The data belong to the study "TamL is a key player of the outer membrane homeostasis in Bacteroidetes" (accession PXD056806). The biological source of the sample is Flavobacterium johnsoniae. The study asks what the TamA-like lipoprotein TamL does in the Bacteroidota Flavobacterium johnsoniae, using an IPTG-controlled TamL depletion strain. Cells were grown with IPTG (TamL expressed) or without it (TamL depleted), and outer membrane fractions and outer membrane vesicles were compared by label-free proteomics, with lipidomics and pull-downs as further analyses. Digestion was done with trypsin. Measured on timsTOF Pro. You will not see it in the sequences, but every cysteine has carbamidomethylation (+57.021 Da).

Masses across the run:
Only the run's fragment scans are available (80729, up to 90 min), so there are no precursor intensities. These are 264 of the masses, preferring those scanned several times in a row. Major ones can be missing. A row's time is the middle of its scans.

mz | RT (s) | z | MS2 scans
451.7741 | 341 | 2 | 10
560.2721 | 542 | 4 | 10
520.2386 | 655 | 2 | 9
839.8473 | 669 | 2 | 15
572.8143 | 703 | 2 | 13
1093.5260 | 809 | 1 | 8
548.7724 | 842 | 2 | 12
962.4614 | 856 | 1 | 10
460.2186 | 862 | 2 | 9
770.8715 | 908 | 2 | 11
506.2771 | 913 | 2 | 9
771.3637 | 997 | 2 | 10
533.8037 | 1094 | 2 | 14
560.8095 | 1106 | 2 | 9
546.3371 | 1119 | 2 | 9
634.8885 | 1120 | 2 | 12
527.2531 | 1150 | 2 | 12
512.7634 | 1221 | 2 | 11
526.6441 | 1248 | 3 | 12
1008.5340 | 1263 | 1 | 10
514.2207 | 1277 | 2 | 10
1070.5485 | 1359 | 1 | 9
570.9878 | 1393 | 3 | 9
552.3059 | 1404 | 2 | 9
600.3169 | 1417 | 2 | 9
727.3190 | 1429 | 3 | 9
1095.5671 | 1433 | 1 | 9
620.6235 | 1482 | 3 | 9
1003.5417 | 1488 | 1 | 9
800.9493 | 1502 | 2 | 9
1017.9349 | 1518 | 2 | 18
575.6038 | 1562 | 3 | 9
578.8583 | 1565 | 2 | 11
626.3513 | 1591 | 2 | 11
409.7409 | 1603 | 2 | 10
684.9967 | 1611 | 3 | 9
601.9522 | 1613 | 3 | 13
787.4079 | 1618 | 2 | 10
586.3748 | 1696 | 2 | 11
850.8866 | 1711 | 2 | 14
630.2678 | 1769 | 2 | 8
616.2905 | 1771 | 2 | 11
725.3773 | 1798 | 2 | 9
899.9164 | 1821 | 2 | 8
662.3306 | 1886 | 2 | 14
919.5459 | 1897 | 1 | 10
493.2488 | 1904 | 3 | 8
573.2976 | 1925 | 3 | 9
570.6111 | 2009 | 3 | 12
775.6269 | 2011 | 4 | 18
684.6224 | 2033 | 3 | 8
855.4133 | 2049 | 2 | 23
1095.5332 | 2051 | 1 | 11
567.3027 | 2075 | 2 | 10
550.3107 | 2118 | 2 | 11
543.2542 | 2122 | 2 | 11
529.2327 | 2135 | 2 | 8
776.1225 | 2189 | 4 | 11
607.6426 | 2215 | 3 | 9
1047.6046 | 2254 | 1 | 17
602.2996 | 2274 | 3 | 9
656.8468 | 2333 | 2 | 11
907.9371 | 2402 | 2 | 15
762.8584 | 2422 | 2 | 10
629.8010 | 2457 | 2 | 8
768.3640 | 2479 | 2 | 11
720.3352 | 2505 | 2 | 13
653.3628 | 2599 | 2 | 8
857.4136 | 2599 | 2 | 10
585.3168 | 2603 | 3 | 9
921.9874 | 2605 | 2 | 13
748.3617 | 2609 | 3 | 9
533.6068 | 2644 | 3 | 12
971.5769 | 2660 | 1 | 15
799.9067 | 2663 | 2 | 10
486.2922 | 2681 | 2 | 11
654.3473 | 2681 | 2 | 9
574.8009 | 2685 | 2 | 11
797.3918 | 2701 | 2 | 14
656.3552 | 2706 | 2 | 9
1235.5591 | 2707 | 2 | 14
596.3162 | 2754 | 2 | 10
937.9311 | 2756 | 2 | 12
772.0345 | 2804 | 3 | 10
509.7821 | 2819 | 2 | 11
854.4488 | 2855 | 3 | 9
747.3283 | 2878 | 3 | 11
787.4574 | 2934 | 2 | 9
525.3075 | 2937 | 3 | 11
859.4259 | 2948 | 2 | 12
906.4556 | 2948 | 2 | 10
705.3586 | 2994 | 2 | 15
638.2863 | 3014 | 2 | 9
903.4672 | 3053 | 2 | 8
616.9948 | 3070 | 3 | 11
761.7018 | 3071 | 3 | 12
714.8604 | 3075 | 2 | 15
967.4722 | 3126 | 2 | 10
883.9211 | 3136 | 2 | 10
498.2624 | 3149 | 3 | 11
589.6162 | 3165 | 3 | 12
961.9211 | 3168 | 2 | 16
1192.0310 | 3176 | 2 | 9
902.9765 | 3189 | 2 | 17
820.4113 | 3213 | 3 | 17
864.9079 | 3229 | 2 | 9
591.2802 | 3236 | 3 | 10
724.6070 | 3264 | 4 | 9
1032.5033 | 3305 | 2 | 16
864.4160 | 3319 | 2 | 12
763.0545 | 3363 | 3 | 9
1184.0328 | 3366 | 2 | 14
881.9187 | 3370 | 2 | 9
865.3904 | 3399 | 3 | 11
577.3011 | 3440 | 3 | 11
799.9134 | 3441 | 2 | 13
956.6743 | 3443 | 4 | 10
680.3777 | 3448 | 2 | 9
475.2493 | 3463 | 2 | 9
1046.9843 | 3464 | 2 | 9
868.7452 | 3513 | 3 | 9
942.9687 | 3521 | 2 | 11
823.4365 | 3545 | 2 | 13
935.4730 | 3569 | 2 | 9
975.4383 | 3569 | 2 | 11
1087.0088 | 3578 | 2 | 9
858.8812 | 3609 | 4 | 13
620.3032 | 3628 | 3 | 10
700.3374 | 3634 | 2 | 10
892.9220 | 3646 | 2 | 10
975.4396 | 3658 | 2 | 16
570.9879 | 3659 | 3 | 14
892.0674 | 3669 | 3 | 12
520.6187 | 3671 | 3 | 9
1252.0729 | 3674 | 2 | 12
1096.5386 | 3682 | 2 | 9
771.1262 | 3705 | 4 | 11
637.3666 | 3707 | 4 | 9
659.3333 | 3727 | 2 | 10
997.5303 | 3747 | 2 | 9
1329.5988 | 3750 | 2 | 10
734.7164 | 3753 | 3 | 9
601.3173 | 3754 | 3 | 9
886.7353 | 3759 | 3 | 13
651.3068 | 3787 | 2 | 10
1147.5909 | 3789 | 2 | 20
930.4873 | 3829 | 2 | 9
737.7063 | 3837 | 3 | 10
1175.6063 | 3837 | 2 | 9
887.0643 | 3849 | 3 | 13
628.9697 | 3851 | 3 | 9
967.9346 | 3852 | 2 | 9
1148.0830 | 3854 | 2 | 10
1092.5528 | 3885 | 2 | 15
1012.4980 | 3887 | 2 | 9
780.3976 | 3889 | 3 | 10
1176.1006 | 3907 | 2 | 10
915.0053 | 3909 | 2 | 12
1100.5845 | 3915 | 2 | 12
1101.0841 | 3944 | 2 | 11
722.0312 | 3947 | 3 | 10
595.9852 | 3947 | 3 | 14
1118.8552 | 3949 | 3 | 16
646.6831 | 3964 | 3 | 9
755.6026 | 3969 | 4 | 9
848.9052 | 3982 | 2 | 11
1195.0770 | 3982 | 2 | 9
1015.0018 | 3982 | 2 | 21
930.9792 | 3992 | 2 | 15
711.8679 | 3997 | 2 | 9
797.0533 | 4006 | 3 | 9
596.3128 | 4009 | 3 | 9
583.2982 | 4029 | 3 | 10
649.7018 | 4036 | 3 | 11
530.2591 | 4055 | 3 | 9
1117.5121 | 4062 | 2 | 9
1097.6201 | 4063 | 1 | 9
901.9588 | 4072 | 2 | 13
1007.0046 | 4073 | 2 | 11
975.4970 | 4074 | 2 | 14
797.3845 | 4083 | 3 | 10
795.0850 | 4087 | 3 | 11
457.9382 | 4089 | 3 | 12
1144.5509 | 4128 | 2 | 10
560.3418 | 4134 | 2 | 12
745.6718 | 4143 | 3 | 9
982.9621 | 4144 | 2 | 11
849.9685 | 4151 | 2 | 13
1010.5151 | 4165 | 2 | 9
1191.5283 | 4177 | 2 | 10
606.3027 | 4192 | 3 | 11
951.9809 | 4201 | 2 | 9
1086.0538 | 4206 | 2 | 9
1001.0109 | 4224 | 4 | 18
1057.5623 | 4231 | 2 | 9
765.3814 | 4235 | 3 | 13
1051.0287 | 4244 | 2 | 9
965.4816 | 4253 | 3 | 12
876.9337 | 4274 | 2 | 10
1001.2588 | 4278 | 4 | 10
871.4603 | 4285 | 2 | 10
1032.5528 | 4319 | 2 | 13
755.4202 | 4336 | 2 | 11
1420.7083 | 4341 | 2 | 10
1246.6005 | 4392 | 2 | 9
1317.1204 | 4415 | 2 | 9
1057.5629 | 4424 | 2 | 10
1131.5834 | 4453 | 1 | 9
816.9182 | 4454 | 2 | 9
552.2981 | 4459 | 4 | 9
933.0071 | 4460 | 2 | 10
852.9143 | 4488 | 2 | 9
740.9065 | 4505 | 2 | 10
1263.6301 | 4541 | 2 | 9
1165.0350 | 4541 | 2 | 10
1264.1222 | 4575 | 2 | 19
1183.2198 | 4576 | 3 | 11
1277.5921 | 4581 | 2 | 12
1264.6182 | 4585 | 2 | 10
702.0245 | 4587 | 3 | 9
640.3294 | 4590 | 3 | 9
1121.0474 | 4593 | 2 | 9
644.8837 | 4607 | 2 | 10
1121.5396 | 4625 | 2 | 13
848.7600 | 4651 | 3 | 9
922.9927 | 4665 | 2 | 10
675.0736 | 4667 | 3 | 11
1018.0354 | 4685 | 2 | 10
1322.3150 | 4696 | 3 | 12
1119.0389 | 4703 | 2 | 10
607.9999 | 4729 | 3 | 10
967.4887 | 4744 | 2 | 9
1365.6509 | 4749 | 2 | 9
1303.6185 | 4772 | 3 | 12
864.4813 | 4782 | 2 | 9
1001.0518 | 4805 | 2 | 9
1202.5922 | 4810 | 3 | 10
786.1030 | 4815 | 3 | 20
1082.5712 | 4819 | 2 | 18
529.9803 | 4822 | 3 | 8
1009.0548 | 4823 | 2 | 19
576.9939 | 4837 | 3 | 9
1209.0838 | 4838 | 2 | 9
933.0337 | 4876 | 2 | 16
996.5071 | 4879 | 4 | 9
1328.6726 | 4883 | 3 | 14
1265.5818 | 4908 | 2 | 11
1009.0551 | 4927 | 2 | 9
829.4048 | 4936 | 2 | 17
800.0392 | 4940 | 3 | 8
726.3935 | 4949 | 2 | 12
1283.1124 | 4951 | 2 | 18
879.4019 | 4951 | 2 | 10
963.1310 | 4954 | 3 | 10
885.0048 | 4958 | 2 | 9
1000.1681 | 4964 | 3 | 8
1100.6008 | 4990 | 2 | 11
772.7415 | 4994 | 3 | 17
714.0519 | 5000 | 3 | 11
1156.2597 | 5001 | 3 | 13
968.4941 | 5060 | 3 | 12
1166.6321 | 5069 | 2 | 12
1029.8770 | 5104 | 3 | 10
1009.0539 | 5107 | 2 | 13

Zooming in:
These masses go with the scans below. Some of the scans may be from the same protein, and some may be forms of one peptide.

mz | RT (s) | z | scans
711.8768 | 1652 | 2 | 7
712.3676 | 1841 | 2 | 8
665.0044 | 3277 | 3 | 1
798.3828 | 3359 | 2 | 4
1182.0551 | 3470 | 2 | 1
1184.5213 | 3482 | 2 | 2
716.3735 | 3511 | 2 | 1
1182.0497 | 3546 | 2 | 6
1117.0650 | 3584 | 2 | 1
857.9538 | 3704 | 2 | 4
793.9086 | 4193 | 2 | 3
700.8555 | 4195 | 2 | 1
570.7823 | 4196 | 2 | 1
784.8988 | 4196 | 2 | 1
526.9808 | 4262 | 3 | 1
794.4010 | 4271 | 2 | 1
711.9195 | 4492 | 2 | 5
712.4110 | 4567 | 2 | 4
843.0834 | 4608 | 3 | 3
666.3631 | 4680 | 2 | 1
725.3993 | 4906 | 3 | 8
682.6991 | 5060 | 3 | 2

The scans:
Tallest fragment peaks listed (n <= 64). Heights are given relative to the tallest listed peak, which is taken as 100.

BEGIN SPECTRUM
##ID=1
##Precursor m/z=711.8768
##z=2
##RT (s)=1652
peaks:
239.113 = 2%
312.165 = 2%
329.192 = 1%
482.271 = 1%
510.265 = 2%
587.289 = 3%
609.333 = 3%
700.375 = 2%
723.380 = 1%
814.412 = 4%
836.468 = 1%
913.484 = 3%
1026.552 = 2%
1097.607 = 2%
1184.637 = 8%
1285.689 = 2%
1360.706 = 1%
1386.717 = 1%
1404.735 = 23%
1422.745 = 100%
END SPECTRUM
Candidate: HTSALVNINGSPGR
Confidence in the match: 99%
Close rivals: none found
Explained peaks: 329.192 [y3 +PGR], 587.289 [y6 +NGS], 700.375 [y7 +I], 814.412 [y8 +N], 913.484 [y9 +V], 1026.552 [y10 +L], 1097.607 [y11 +A], 1184.637 [y12 +S], 1285.689 [y13 +T], 239.113 [b2 +HT], 510.265 [b5 +SAL], 609.333 [b6 +V], 723.380 [b7 +N], 836.468 [b8 +I], 312.165 [y3-17], 482.271 [a5], 1422.745 [p]

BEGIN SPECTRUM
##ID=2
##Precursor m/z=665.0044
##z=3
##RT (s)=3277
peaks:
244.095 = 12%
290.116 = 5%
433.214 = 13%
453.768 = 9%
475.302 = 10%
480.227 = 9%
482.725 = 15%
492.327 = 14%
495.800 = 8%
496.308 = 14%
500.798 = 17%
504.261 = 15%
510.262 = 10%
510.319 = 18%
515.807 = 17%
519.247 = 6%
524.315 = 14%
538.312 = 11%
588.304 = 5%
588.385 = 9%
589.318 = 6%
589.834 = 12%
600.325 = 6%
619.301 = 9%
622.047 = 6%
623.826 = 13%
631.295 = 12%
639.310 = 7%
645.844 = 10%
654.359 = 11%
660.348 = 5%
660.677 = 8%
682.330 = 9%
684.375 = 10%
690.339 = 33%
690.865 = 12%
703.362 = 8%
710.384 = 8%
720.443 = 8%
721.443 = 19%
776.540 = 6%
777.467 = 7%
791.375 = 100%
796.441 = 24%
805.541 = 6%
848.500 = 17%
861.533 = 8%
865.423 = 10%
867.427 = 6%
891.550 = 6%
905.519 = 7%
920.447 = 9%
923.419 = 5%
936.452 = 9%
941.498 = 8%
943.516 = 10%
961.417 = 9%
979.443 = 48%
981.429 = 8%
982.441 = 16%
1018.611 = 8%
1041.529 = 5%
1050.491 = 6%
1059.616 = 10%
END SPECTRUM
Candidate: AGIRNNGIFNAYNAVENR
Confidence in the match: 90%
Close rivals: none found
Explained peaks: 588.304 [y5], 865.423 [y7 +YN], 433.214 [y7(2+)], 936.452 [y8 +A], 1050.491 [y9 +N], 796.441 [b8], 943.516 [b9 +F], 703.362 [b13(2+)], 867.427 [y15-18(2+)]

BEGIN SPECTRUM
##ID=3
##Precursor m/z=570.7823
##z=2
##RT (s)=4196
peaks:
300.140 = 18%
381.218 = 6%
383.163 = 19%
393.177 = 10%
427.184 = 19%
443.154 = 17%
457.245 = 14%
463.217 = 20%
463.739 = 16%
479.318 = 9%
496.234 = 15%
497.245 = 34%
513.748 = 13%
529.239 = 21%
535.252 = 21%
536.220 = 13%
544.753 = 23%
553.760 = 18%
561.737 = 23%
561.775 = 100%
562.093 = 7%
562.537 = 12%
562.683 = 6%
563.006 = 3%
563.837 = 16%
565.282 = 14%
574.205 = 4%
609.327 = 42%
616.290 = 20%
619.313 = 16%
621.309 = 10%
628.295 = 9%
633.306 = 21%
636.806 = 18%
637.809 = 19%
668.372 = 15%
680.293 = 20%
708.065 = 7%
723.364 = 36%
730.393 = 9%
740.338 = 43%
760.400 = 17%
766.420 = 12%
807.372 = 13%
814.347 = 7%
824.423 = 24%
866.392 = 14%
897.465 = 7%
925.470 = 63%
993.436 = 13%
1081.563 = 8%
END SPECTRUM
Candidate: QSTTNLDFSK
Confidence in the match: 99%
Close rivals: none found
Explained peaks: 381.218 [y3 +FSK], 496.234 [y4 +D], 609.327 [y5 +L], 723.364 [y6 +N], 824.423 [y7 +T], 925.470 [y8 +T], 628.295 [b6-17], 561.775 [p-18(2+)]

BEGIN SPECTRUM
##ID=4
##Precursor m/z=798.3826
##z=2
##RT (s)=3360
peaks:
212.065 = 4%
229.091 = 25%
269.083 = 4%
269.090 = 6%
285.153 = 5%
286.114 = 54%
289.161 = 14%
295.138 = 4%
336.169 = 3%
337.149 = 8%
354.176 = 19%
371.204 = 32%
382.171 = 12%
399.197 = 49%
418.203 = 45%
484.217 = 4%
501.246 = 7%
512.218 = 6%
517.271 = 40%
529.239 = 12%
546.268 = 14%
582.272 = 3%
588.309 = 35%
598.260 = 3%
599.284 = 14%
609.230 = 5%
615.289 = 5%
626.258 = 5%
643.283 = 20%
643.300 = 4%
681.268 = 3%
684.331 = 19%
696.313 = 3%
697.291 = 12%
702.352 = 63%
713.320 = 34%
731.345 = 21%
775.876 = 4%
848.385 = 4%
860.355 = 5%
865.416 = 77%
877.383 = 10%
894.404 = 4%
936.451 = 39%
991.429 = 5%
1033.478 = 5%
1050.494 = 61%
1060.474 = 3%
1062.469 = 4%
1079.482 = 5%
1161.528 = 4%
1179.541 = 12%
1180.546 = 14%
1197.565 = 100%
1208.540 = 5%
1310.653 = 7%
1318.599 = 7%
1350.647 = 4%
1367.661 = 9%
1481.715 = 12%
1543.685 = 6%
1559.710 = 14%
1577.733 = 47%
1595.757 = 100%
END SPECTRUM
Against scan 2, this peptide measures about 397.24 Da lighter. Recurring here: scan 2's y5, y7, y8 and y9. Shifted by that mass: that scan's b8 to 399.197 (b4 here), b9 to 546.268 (b5 here).
Candidate: NNGIFNAYNAVENR
Confidence in the match: 99%
Close rivals: none found
Explained peaks: 289.161 [y2 +NR], 418.203 [y3 +E], 517.271 [y4 +V], 588.309 [y5 +A], 702.352 [y6 +N], 865.416 [y7 +Y], 936.451 [y8 +A], 1050.494 [y9 +N], 1197.565 [y10 +F], 599.284 [y10(2+)], 1310.653 [y11 +I], 1367.661 [y12 +G], 684.331 [y12(2+)], 1481.715 [y13 +N], 229.091 [b2 +NN], 286.114 [b3 +G], 399.197 [b4 +I], 546.268 [b5 +F], 731.345 [b7 +NA], 894.404 [b8 +Y], 1079.482 [b10 +NA], 848.385 [y7-17], 1033.478 [y9-17], 1179.541 [y10-18], 1180.546 [y10-17], 1350.647 [y12-17], 212.065 [b2-17], 269.090 [b3-17], 382.171 [b4-17], 529.239 [b5-17], 643.283 [b6-17], 877.383 [b8-17], 991.429 [b9-17], 1062.469 [b10-17], 1161.528 [b11-17], 371.204 [a4], 1595.757 [p], 285.153 [internal NGI]

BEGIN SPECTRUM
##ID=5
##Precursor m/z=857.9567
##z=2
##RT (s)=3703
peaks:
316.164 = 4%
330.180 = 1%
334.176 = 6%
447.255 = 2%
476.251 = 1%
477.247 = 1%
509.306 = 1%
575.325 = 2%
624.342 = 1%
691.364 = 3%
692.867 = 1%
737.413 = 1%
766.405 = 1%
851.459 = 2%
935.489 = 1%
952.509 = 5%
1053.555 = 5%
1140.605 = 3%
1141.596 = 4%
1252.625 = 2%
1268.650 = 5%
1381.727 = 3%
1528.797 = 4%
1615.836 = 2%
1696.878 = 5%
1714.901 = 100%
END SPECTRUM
Candidate: VSFLQSTTNLDFSKK
Confidence in the match: 99%
Close rivals: none found
Explained peaks: 509.306 [y4], 624.342 [y5 +D], 737.413 [y6 +L], 851.459 [y7 +N], 952.509 [y8 +T], 1053.555 [y9 +T], 1140.605 [y10 +S], 1268.650 [y11 +Q], 1381.727 [y12 +L], 691.364 [y12(2+)], 1528.797 [y13 +F], 1615.836 [y14 +S], 334.176 [b3 +VSF], 447.255 [b4 +L], 575.325 [b5 +Q], 935.489 [y8-17], 316.164 [b3-18], 1714.901 [p], 476.251 [internal SFLQ]

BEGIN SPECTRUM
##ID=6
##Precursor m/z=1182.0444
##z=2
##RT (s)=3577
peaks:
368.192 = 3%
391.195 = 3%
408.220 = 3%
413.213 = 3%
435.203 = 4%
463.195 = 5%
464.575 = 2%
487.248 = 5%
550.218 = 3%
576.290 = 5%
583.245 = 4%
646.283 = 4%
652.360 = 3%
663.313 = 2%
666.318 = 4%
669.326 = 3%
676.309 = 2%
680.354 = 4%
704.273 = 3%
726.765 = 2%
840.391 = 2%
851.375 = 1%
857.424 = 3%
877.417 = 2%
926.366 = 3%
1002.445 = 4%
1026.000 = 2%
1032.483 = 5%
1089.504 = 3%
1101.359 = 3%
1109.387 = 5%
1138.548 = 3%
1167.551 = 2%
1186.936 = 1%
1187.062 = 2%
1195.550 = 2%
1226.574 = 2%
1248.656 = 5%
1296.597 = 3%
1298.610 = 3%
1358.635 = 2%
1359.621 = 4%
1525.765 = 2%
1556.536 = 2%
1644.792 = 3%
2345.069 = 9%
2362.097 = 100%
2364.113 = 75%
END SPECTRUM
Candidate: NANYISGGVQ[Deamidated]YGANLSSGSNNFK
Confidence in the match: 65%
Close rivals: none found
Explained peaks: 408.220 [y3 +NFK], 666.318 [y6 +GSN], 840.391 [y8 +SS], 1138.548 [y11 +ANL], 1195.550 [y12 +G], 1358.635 [y13 +Y], 1032.483 [y20(2+)], 1089.504 [y21(2+) +N], 463.195 [b4], 663.313 [b6 +IS], 1296.597 [b13], 391.195 [y3-17], 646.283 [b6-17]

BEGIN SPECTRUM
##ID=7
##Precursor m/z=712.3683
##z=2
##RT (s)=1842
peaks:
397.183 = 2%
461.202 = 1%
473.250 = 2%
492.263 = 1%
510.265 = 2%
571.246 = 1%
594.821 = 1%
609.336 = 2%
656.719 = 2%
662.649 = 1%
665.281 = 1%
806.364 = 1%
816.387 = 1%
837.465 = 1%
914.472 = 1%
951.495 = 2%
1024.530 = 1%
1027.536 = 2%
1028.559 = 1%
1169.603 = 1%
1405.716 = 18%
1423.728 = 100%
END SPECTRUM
Against scan 1, this peptide measures about 0.98 Da heavier. The peaks in common include that scan's b5 and b6. Shifted by that mass: that scan's y9 to 914.472, y10 to 1027.536.
Candidate: HTSALVNIN[Deamidated]GSPGR
Confidence in the match: 85%
Close rivals: none found
Explained peaks: 473.250 [y5], 914.472 [y9], 1027.536 [y10 +L], 397.183 [b4], 510.265 [b5 +L], 609.336 [b6 +V], 951.495 [b9 +NIN[Deamidated]], 571.246 [y6-17], 492.263 [b5-18], 1423.728 [p]

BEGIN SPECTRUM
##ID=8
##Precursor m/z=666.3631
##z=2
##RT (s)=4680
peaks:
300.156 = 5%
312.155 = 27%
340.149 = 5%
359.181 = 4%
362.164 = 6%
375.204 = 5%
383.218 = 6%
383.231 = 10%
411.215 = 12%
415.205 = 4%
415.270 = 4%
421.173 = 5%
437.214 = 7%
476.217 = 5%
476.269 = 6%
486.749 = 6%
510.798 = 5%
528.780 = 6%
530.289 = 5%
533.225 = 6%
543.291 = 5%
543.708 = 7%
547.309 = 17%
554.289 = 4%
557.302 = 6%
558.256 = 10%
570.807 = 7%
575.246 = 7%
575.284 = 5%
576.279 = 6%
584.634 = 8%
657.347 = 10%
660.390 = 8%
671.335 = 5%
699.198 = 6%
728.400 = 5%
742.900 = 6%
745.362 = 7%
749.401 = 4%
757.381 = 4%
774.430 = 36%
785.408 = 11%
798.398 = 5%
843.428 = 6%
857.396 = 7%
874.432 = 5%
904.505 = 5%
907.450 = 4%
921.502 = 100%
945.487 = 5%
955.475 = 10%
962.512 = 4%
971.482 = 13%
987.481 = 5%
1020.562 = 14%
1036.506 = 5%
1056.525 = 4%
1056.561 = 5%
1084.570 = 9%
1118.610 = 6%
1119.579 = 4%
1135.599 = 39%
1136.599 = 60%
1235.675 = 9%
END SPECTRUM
Candidate: PVDVFNIADITK
Confidence in the match: 99%
Close rivals: none found
Explained peaks: 476.269 [y4], 547.309 [y5 +A], 660.390 [y6 +I], 774.430 [y7 +N], 921.502 [y8 +F], 1020.562 [y9 +V], 510.798 [y9(2+)], 1135.599 [y10 +D], 312.155 [b3 +PVD], 785.408 [b7], 971.482 [b9 +AD], 1084.570 [b10 +I], 530.289 [y5-17], 657.347 [p-18(2+)], 300.156 [internal IAD], 375.204 [internal FNI]

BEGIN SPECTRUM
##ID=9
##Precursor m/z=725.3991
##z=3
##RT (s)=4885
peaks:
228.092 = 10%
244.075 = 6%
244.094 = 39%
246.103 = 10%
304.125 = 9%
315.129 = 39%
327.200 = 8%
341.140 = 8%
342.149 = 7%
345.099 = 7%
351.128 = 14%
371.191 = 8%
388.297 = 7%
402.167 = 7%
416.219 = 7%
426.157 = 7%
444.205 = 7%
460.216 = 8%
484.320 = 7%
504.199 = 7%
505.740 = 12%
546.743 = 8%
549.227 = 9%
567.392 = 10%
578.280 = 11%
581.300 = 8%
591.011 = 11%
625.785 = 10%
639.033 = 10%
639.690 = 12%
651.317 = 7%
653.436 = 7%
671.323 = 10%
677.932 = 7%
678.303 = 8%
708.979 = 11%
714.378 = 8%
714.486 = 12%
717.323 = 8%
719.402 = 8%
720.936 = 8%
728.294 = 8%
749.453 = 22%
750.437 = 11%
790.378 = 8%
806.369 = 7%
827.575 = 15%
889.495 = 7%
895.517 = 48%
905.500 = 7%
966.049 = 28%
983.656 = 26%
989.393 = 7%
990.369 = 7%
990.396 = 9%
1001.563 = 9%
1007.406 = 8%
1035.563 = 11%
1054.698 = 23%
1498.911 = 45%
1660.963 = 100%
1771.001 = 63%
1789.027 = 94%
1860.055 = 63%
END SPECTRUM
Candidate: DGAAAQYGSDAIAGVINIVLKK
Confidence in the match: 99%
Close rivals: none found
Explained peaks: 388.297 [y3 +LKK], 714.486 [y6 +NIV], 827.575 [y7 +I], 983.656 [y9 +GV], 1054.698 [y10 +A], 720.936 [y14(2+)], 749.453 [y15(2+) +G], 1660.963 [y16 +Y], 1789.027 [y17 +Q], 1860.055 [y18 +A], 966.049 [y19(2+) +A], 1001.563 [y20(2+) +A], 244.094 [b3 +DGA], 315.129 [b4 +A], 1007.406 [b11], 1771.001 [y17-18], 989.393 [b11-18], 990.369 [b11-17], 719.402 [p-18(3+)], 327.200 [internal VIN], 371.191 [internal DAIA]

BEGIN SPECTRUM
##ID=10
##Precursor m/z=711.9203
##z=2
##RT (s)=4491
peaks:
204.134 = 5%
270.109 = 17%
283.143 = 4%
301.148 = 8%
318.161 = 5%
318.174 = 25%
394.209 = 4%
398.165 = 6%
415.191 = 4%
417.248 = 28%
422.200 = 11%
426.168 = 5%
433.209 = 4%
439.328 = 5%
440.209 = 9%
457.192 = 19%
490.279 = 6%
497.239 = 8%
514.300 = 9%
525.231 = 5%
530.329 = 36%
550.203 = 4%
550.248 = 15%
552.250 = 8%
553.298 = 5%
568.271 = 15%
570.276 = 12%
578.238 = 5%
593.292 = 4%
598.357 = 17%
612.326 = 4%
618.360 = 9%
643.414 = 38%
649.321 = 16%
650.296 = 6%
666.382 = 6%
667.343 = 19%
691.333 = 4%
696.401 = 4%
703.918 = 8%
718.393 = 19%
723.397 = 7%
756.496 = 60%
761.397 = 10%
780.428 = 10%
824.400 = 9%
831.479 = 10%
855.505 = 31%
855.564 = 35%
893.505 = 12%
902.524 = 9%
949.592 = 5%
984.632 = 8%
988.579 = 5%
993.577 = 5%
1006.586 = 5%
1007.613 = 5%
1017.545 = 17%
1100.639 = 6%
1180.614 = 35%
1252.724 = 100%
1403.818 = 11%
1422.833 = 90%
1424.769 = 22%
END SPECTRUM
Candidate: GLGPDQVLILVNGK
Confidence in the match: 99%
Close rivals: none found
Explained peaks: 204.134 [y2 +GK], 318.174 [y3 +N], 417.248 [y4 +V], 530.329 [y5 +L], 643.414 [y6 +I], 756.496 [y7 +L], 855.564 [y8 +V], 598.357 [y11(2+) +PDQ], 1252.724 [y12 +G], 440.209 [b5], 568.271 [b6 +Q], 667.343 [b7 +V], 780.428 [b8 +L], 893.505 [b9 +I], 1006.586 [b10 +L], 301.148 [y3-17], 618.360 [y12-17(2+)], 422.200 [b5-18], 649.321 [b7-18], 988.579 [b10-18], 1422.833 [p], 270.109 [internal GPD], 398.165 [internal GPDQ], 439.328 [internal VLIL], 553.298 [internal PDQVL], 666.382 [internal PDQVLI]

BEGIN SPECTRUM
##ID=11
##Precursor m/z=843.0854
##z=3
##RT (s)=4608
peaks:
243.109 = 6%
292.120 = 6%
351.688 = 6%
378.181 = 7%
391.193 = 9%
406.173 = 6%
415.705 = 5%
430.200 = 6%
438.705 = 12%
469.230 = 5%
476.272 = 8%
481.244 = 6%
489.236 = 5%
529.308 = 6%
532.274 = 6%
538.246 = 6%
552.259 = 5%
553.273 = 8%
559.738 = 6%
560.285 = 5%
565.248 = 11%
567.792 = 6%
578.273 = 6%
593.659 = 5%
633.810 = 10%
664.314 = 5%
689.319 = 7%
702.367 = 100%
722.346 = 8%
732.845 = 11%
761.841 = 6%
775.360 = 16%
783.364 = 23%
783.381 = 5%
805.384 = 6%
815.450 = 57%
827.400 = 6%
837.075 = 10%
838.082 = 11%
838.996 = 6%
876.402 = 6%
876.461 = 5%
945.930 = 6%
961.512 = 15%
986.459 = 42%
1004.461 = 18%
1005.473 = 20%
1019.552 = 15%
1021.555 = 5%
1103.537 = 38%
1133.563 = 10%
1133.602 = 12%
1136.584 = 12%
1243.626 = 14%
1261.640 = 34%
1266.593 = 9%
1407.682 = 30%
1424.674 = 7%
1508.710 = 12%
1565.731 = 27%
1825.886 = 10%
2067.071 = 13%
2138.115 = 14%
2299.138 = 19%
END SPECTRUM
Candidate: LPN[Deamidated]GSGTFTQVYQNGFLPEIESK
Confidence in the match: 85%
Close rivals: none found
Explained peaks: 476.272 [y4], 702.367 [y6 +PE], 351.688 [y6(2+)], 815.450 [y7 +L], 1019.552 [y9 +GF], 1133.602 [y10 +N], 1261.640 [y11 +Q], 805.384 [y22(3+)], 775.360 [b8], 876.402 [b9 +T], 1004.461 [b10 +Q], 1103.537 [b11 +V], 1266.593 [b12 +Y], 1508.710 [b14 +QN], 1565.731 [b15 +G], 1825.886 [b17 +FL], 1243.626 [y11-18], 1407.682 [y12-17], 986.459 [b10-18], 837.075 [p-18(3+)], 243.109 [internal QN], 406.173 [internal YQN], 469.230 [internal PEIE], 1005.473 [b10 M+1]

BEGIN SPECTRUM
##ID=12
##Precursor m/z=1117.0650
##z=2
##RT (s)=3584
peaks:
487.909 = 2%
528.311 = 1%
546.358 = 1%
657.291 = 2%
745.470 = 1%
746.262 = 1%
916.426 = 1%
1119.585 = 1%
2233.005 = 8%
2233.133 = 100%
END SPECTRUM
Candidate: TEQDSLKNNELSEVTIIGSR
Confidence in the match: 60%
Close rivals: none found
Explained peaks: 745.470 [y7], 916.426 [b8], 528.311 [y5-17], 2233.133 [p]

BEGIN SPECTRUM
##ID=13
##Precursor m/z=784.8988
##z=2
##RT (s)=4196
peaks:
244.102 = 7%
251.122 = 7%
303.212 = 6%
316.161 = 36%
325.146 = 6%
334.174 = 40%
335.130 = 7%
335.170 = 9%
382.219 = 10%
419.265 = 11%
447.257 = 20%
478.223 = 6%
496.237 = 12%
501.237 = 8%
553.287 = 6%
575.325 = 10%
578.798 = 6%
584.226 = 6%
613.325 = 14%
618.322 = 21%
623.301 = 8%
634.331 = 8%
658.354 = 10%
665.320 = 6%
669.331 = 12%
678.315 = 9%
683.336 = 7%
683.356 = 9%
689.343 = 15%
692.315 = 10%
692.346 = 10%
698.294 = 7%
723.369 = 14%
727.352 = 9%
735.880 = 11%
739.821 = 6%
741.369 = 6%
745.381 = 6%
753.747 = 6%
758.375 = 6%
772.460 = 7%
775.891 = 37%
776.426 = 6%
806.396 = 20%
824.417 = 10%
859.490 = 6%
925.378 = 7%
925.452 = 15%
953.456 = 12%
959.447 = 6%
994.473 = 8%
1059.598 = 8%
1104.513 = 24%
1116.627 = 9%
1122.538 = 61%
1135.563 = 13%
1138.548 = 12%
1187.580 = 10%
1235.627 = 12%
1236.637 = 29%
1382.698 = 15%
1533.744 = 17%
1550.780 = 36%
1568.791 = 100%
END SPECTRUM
Compared with scan 5, this peptide measures about 146.12 Da lighter. Shared peaks include scan 5's b3, b4 and b5. Moved by the same mass: that scan's y10 to 994.473 (y9 here), y11 to 1122.538 (y10 here), y12 to 1235.627 (y11 here), y13 to 1382.698 (y12 here).
Candidate: VSFLQS[Dehydrated]TTNLDFSK
Confidence in the match: 80%
Close rivals: VSFLQSTT[Dehydrated]NLDFSK (confidence 10%)
Too few site-determining ions to place the modification firmly.
Explained peaks, assuming the first: 496.237 [y4], 723.369 [y6 +NL], 824.417 [y7 +T], 925.452 [y8 +T], 994.473 [y9 +S[Dehydrated]], 1122.538 [y10 +Q], 1235.627 [y11 +L], 618.322 [y11(2+)], 1382.698 [y12 +F], 334.174 [b3 +VSF], 447.257 [b4 +L], 575.325 [b5 +Q], 745.381 [b7 +S[Dehydrated]T], 478.223 [y4-18], 806.396 [y7-18], 1104.513 [y10-18], 683.336 [y12-17(2+)], 316.161 [b3-18], 419.265 [a4], 775.891 [p-18(2+)], 1568.791 [p]

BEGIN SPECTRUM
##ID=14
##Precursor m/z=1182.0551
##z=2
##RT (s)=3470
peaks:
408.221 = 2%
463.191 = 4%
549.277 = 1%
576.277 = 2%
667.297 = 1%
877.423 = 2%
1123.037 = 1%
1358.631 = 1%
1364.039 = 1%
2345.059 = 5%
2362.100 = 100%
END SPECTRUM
Candidate: NANYISGGVQYGANLSSGSNNFK at M+1
Confidence in the match: 55%
Close rivals: none found
Explained peaks: 408.221 [y3 +NFK], 1358.631 [y13], 463.191 [b4], 576.277 [b5 +I], 2362.100 [p]

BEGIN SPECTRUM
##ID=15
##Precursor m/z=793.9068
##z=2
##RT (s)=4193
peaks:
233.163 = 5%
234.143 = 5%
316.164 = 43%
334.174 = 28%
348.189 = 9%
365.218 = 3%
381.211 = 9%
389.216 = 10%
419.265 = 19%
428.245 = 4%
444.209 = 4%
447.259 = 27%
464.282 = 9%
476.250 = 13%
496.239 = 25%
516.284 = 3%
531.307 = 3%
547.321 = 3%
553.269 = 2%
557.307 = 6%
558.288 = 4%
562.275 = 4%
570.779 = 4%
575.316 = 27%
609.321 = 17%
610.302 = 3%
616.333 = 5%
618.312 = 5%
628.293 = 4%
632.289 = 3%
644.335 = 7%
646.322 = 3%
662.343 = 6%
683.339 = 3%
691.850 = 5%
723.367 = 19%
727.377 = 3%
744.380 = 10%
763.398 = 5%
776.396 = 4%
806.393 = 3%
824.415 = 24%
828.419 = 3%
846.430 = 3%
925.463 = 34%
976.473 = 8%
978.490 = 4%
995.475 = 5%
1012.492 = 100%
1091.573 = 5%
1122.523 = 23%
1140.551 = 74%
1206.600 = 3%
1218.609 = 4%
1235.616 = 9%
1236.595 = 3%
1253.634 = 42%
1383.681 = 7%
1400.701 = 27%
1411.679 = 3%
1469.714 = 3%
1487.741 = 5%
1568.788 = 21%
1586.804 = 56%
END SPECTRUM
Compared with scan 5, the neutral mass is about 128.10 Da lighter. Recurring here: scan 5's b3, b4 and b5. Shifted by that mass: scan 5's y4 to 381.211 (y3 here), y5 to 496.239 (y4 here), y6 to 609.321 (y5 here), y7 to 723.367 (y6 here), y8 to 824.415 (y7 here).
Candidate: VSFLQSTTNLDFSK
Confidence in the match: 99%
Close rivals: none found
Explained peaks: 234.143 [y2 +SK], 381.211 [y3 +F], 496.239 [y4 +D], 609.321 [y5 +L], 723.367 [y6 +N], 824.415 [y7 +T], 925.463 [y8 +T], 1012.492 [y9 +S], 1140.551 [y10 +Q], 570.779 [y10(2+)], 1253.634 [y11 +L], 1400.701 [y12 +F], 1487.741 [y13 +S], 744.380 [y13(2+)], 334.174 [b3 +VSF], 447.259 [b4 +L], 575.316 [b5 +Q], 662.343 [b6 +S], 763.398 [b7 +T], 978.490 [b9 +TN], 1091.573 [b10 +L], 1206.600 [b11 +D], 806.393 [y7-18], 995.475 [y9-17], 1235.616 [y11-18], 1236.595 [y11-17], 618.312 [y11-18(2+)], 1383.681 [y12-17], 691.850 [y12-18(2+)], 1469.714 [y13-18], 316.164 [b3-18], 557.307 [b5-18], 558.288 [b5-17], 644.335 [b6-18], 846.430 [b8-18], 419.265 [a4], 547.321 [a5], 1586.804 [p], 348.189 [internal SFL], 389.216 [internal FLQ], 444.209 [internal TNLD], 476.250 [internal SFLQ]

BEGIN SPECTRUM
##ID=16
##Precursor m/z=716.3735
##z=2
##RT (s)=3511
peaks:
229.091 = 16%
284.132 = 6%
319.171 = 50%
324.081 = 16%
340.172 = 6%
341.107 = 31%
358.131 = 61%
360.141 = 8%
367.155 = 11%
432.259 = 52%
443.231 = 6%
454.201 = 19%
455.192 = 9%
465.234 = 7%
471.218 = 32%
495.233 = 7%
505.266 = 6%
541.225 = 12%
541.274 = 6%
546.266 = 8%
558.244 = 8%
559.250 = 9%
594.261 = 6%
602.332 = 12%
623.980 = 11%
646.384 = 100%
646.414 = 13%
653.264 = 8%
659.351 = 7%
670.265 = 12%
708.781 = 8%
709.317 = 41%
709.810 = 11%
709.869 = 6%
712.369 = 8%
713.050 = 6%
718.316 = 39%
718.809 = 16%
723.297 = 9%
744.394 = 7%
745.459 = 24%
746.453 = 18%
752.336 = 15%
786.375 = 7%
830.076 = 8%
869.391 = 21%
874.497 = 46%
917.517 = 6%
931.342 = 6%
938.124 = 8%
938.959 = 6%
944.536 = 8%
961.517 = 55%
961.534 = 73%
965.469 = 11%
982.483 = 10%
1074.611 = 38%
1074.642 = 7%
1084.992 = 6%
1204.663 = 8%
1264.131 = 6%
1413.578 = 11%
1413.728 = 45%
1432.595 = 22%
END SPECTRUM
Candidate: NNELSEVTIIGSR
Confidence in the match: 99%
Close rivals: none found
Explained peaks: 319.171 [y3 +GSR], 432.259 [y4 +I], 646.384 [y6 +TI], 745.459 [y7 +V], 874.497 [y8 +E], 961.534 [y9 +S], 1074.611 [y10 +L], 602.332 [y11(2+) +E], 659.351 [y12(2+) +N], 229.091 [b2 +NN], 358.131 [b3 +E], 471.218 [b4 +L], 558.244 [b5 +S], 786.375 [b7 +EV], 341.107 [b3-17], 454.201 [b4-17], 541.225 [b5-17], 670.265 [b6-17], 869.391 [b8-18], 982.483 [b9-18]

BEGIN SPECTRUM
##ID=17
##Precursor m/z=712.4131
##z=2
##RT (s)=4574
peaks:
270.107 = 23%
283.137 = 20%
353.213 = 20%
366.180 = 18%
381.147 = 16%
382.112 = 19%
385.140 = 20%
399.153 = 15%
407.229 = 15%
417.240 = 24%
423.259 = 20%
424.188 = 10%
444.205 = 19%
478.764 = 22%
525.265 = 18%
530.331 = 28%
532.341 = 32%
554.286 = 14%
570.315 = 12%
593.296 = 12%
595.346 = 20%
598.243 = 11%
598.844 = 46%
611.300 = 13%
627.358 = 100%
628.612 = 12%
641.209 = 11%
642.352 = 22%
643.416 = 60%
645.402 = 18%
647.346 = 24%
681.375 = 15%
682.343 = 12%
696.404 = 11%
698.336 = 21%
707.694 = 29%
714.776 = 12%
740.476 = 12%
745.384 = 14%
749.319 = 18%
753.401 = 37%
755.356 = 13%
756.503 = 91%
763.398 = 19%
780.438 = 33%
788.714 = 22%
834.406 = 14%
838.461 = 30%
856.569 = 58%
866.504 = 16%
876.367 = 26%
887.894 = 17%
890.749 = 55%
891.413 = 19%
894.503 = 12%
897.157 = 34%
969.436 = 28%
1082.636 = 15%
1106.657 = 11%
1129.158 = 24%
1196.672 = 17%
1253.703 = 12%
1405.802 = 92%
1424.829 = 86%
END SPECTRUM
Against scan 10, the neutral mass is about 0.99 Da heavier. Recurring here: that scan's y4, y5, y6 and y7. Shifted by that mass, divided by the ion's charge: scan 10's b9 to 894.503, y11(2+) to 598.844, y12 to 1253.703.
Candidate: GLGPDQ[Deamidated]VLILVNGK
Confidence in the match: 95%
Close rivals: none found
Explained peaks: 417.240 [y4], 530.331 [y5 +L], 643.416 [y6 +I], 756.503 [y7 +L], 1196.672 [y11], 598.844 [y11(2+)], 1253.703 [y12 +G], 627.358 [y12(2+)], 894.503 [b9], 1106.657 [b11 +LV], 763.398 [b8-18], 866.504 [a9], 270.107 [internal GPD], 399.153 [internal GPDQ[Deamidated]], 554.286 [internal PDQ[Deamidated]VL]

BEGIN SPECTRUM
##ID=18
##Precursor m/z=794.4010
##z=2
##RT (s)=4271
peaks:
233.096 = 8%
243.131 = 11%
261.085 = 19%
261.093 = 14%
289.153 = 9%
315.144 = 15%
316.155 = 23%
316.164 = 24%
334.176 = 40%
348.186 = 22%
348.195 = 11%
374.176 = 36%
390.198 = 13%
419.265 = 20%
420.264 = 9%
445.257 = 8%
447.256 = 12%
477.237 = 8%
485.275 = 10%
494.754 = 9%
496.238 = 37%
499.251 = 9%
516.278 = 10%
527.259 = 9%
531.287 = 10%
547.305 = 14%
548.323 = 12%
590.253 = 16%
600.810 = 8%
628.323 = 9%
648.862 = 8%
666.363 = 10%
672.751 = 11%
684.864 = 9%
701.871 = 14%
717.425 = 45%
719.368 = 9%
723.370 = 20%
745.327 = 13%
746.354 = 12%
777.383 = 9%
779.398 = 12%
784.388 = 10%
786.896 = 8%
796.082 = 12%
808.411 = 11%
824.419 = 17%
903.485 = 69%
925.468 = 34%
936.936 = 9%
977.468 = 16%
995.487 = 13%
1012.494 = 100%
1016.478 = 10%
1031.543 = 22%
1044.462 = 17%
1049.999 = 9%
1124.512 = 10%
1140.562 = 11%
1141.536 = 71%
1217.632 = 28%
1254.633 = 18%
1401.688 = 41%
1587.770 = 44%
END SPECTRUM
Compared with scan 15, the neutral mass is about 0.99 Da heavier. The peaks in common include scan 15's b3, b4, y4, y6, y7, y8 and y9. Moved by the same mass: that scan's y10 to 1141.536, y11 to 1254.633, y12 to 1401.688.
Candidate: VSFLQ[Deamidated]STTNLDFSK
Confidence in the match: 99%
Close rivals: none found
Explained peaks: 496.238 [y4], 723.370 [y6 +NL], 824.419 [y7 +T], 925.468 [y8 +T], 1012.494 [y9 +S], 1141.536 [y10 +Q[Deamidated]], 1254.633 [y11 +L], 1401.688 [y12 +F], 334.176 [b3 +VSF], 447.256 [b4 +L], 995.487 [y9-17], 1124.512 [y10-17], 316.164 [b3-18], 419.265 [a4], 477.237 [internal SFLQ[Deamidated]]

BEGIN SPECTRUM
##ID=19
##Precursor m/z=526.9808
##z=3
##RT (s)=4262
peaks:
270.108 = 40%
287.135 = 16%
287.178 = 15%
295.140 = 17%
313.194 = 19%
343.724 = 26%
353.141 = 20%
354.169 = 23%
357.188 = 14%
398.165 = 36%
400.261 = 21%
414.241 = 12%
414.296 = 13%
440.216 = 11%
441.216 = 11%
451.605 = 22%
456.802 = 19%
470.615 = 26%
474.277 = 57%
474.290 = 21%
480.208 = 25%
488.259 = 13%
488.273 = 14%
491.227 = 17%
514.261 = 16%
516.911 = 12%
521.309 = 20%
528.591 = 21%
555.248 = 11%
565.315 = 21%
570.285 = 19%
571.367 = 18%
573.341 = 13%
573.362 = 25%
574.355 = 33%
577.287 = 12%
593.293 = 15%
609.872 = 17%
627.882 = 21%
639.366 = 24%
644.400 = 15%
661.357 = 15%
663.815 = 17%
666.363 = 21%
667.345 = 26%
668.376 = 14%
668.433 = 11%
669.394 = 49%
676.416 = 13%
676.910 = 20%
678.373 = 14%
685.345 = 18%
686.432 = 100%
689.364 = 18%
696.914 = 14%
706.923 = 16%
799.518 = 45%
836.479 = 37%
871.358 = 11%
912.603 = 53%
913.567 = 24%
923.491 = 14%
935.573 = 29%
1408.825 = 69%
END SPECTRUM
Compared with scan 10, the neutral mass is about 156.09 Da heavier. The peaks in common include that scan's b5 and b7. Moved by the same mass: that scan's y3 to 474.277 (y4 here), y4 to 573.341 (y5 here), y5 to 686.432 (y6 here), y6 to 799.518 (y7 here), y7 to 912.603 (y8 here).
Candidate: GLGPDQVLILVNGKR
Confidence in the match: 99%
Close rivals: none found
Explained peaks: 474.277 [y4], 573.341 [y5 +V], 287.178 [y5(2+)], 686.432 [y6 +L], 343.724 [y6(2+)], 799.518 [y7 +I], 400.261 [y7(2+)], 912.603 [y8 +L], 456.802 [y8(2+)], 627.882 [y11(2+) +DQV], 676.416 [y12(2+) +P], 1408.825 [y13 +G], 440.216 [b5], 667.345 [b7 +QV], 669.394 [y6-17], 521.309 [p-17(3+)], 270.108 [internal GPD], 398.165 [internal GPDQ]

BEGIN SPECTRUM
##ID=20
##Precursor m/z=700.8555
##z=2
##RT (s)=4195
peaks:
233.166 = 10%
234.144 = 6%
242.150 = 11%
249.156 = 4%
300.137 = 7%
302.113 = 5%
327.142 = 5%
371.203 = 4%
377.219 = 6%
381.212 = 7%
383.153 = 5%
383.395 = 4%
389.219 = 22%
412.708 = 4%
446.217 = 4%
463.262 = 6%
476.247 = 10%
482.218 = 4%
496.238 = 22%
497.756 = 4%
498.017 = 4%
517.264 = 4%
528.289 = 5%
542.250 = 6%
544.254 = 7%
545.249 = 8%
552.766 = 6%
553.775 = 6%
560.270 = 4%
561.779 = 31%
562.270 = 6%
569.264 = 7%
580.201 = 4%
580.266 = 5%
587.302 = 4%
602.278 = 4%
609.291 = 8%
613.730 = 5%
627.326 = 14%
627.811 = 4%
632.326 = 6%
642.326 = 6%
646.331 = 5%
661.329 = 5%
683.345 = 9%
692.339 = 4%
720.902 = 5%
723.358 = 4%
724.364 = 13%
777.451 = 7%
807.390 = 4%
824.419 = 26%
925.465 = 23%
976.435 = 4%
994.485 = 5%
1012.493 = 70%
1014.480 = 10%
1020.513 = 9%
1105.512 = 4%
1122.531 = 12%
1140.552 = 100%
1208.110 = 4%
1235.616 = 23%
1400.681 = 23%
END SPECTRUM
Compared with scan 15, the neutral mass is about 186.10 Da lighter. The peaks in common include scan 15's y2, y3, y4, y6, y7, y8, y9 and y10. Moved by the same mass: that scan's b5 to 389.219 (b3 here), b6 to 476.247 (b4 here), b11 to 1020.513 (b9 here).
Candidate: FLQSTTNLDFSK
Confidence in the match: 99%
Close rivals: none found
Explained peaks: 234.144 [y2 +SK], 381.212 [y3 +F], 496.238 [y4 +D], 723.358 [y6 +NL], 824.419 [y7 +T], 412.708 [y7(2+)], 925.465 [y8 +T], 1012.493 [y9 +S], 1140.552 [y10 +Q], 627.326 [y11(2+) +L], 389.219 [b3 +FLQ], 476.247 [b4 +S], 1020.513 [b9], 807.390 [y7-17], 994.485 [y9-18], 497.756 [y9-18(2+)], 1122.531 [y10-18], 561.779 [y10-18(2+)], 562.270 [y10-17(2+)], 1235.616 [y11-18], 371.203 [b3-18], 560.270 [b5-17], 661.329 [b6-17], 233.166 [a2], 692.339 [p-17(2+)], 242.150 [internal LQ]

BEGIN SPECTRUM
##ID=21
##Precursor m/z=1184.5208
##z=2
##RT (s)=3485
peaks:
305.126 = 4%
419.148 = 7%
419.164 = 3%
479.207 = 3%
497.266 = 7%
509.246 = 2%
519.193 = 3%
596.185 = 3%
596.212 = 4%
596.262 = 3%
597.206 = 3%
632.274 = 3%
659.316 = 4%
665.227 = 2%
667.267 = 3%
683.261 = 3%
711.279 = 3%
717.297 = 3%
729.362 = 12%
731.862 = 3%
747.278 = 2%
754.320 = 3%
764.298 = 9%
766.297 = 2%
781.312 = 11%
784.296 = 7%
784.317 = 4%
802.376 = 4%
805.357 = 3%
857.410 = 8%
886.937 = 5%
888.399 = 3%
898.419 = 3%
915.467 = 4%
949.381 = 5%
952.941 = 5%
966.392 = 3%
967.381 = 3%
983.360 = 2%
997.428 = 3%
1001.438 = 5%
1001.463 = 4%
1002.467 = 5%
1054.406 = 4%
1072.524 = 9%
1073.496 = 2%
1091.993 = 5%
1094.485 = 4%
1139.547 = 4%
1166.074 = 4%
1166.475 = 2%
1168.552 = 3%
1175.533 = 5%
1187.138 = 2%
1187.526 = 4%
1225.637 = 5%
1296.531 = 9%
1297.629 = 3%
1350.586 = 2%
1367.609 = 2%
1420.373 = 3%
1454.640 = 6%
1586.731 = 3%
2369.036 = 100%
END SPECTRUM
Candidate: ADYN[Deamidated]MSVGQSELASGQAYYNAK
Confidence in the match: 55%
Close rivals: none found
Explained peaks: 729.362 [y6], 857.410 [y7 +Q], 1001.463 [y9 +SG], 1072.524 [y10 +A], 1586.731 [y15], 886.937 [y17(2+) +SV], 596.212 [b5], 967.381 [b9], 1054.406 [b10 +S], 1296.531 [b12 +EL], 1168.552 [y11-17], 1297.629 [y12-17], 1001.438 [y19-17(2+)], 665.227 [b6-18], 764.298 [b7-18], 949.381 [b9-18], 1175.533 [p-18(2+)], 1002.467 [y9 M+1]

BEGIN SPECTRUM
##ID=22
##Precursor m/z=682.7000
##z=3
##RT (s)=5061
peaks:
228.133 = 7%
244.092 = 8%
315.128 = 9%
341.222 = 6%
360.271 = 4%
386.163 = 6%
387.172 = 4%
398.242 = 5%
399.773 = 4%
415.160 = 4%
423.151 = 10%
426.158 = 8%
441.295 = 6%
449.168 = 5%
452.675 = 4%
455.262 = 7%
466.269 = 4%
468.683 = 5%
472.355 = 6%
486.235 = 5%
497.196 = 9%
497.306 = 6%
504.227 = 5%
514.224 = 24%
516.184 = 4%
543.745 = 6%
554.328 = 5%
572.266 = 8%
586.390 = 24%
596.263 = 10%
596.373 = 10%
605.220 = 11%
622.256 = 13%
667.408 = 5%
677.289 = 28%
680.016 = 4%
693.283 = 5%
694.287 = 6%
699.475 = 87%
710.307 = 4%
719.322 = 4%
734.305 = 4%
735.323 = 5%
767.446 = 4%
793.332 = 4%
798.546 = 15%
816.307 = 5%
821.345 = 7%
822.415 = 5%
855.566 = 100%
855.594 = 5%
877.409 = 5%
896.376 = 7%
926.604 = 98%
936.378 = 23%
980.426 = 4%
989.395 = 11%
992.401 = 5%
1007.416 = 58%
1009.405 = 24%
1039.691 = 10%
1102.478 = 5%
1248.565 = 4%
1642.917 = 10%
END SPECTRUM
Compared with scan 9, the neutral mass is about 128.10 Da lighter. The peaks in common include that scan's b3, b4 and b11. Moved by the same mass: that scan's y6 to 586.390 (y5 here), y7 to 699.475 (y6 here), y9 to 855.566 (y8 here), y10 to 926.604 (y9 here).
Candidate: DGAAAQYGSDAIAGVINIVLK
Confidence in the match: 99%
Close rivals: none found
Explained peaks: 472.355 [y4], 586.390 [y5 +N], 699.475 [y6 +I], 798.546 [y7 +V], 399.773 [y7(2+)], 855.566 [y8 +G], 926.604 [y9 +A], 1039.691 [y10 +I], 244.092 [b3 +DGA], 315.128 [b4 +A], 386.163 [b5 +A], 514.224 [b6 +Q], 677.289 [b7 +Y], 734.305 [b8 +G], 821.345 [b9 +S], 936.378 [b10 +D], 1007.416 [b11 +A], 1248.565 [b14 +IAG], 1642.917 [y16-18], 497.196 [b6-17], 989.395 [b11-18], 1102.478 [b12-18], 228.133 [internal IN], 423.151 [internal YGSD]

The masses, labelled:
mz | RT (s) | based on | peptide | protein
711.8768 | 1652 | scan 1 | HTSALVNINGSPGR | TonB-dependent receptor, plug (A5FJU2)
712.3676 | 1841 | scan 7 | HTSALVNIN[Deamidated]GSPGR | TonB-dependent receptor, plug (A5FJU2)
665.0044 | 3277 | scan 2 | AGIRNNGIFNAYNAVENR | TonB-dependent receptor, plug (A5FJU2)
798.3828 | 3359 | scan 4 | NNGIFNAYNAVENR | TonB-dependent receptor, plug (A5FJU2)
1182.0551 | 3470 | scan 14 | NANYISGGVQYGANLSSGSNNFK at M+1 (uncertain) | TonB-dependent receptor, plug (A5FJU2), if the peptide is right
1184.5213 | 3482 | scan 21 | ADYN[Deamidated]MSVGQSELASGQAYYNAK (uncertain) | TonB-dependent receptor, plug (A5FJU2), if the peptide is right
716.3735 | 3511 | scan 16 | NNELSEVTIIGSR | TonB-dependent receptor, plug (A5FJU2)
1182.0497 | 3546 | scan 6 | NANYISGGVQ[Deamidated]YGANLSSGSNNFK (uncertain) | TonB-dependent receptor, plug (A5FJU2), if the peptide is right
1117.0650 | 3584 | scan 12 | TEQDSLKNNELSEVTIIGSR (uncertain) | TonB-dependent receptor, plug (A5FJU2), if the peptide is right
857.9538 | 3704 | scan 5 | VSFLQSTTNLDFSKK | TonB-dependent receptor, plug (A5FJU2)
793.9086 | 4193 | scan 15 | VSFLQSTTNLDFSK | TonB-dependent receptor, plug (A5FJU2)
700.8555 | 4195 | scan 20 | FLQSTTNLDFSK | TonB-dependent receptor, plug (A5FJU2)
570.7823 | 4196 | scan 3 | QSTTNLDFSK | TonB-dependent receptor, plug (A5FJU2)
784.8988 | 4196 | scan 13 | VSFLQS[Dehydrated]TTNLDFSK (site uncertain) | TonB-dependent receptor, plug (A5FJU2)
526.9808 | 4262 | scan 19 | GLGPDQVLILVNGKR | TonB-dependent receptor, plug (A5FJU2)
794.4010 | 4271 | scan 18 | VSFLQ[Deamidated]STTNLDFSK | TonB-dependent receptor, plug (A5FJU2)
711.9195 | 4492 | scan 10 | GLGPDQVLILVNGK | TonB-dependent receptor, plug (A5FJU2)
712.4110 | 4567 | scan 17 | GLGPDQ[Deamidated]VLILVNGK | TonB-dependent receptor, plug (A5FJU2)
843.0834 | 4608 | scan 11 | LPN[Deamidated]GSGTFTQVYQNGFLPEIESK | TonB-dependent receptor, plug (A5FJU2)
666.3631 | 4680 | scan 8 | PVDVFNIADITK | TonB-dependent receptor, plug (A5FJU2)
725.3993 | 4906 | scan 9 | DGAAAQYGSDAIAGVINIVLKK | TonB-dependent receptor, plug (A5FJU2)
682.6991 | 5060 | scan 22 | DGAAAQYGSDAIAGVINIVLK | TonB-dependent receptor, plug (A5FJU2)

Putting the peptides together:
- Scans 1, 2, 3, 4, 5, 7, 8, 9, 10, 11, 13, 15, 16, 17, 18, 19, 20 and 22: 14 peptides of TonB-dependent receptor, plug (Fjoh_1490, A5FJU2). These scans cover residues 31-43, 55-66, 105-119, 121-134, 157-178, 241-258, 383-405 and 460-474 of its 948 residues. Scans 6, 12, 14 and 21 may belong here too.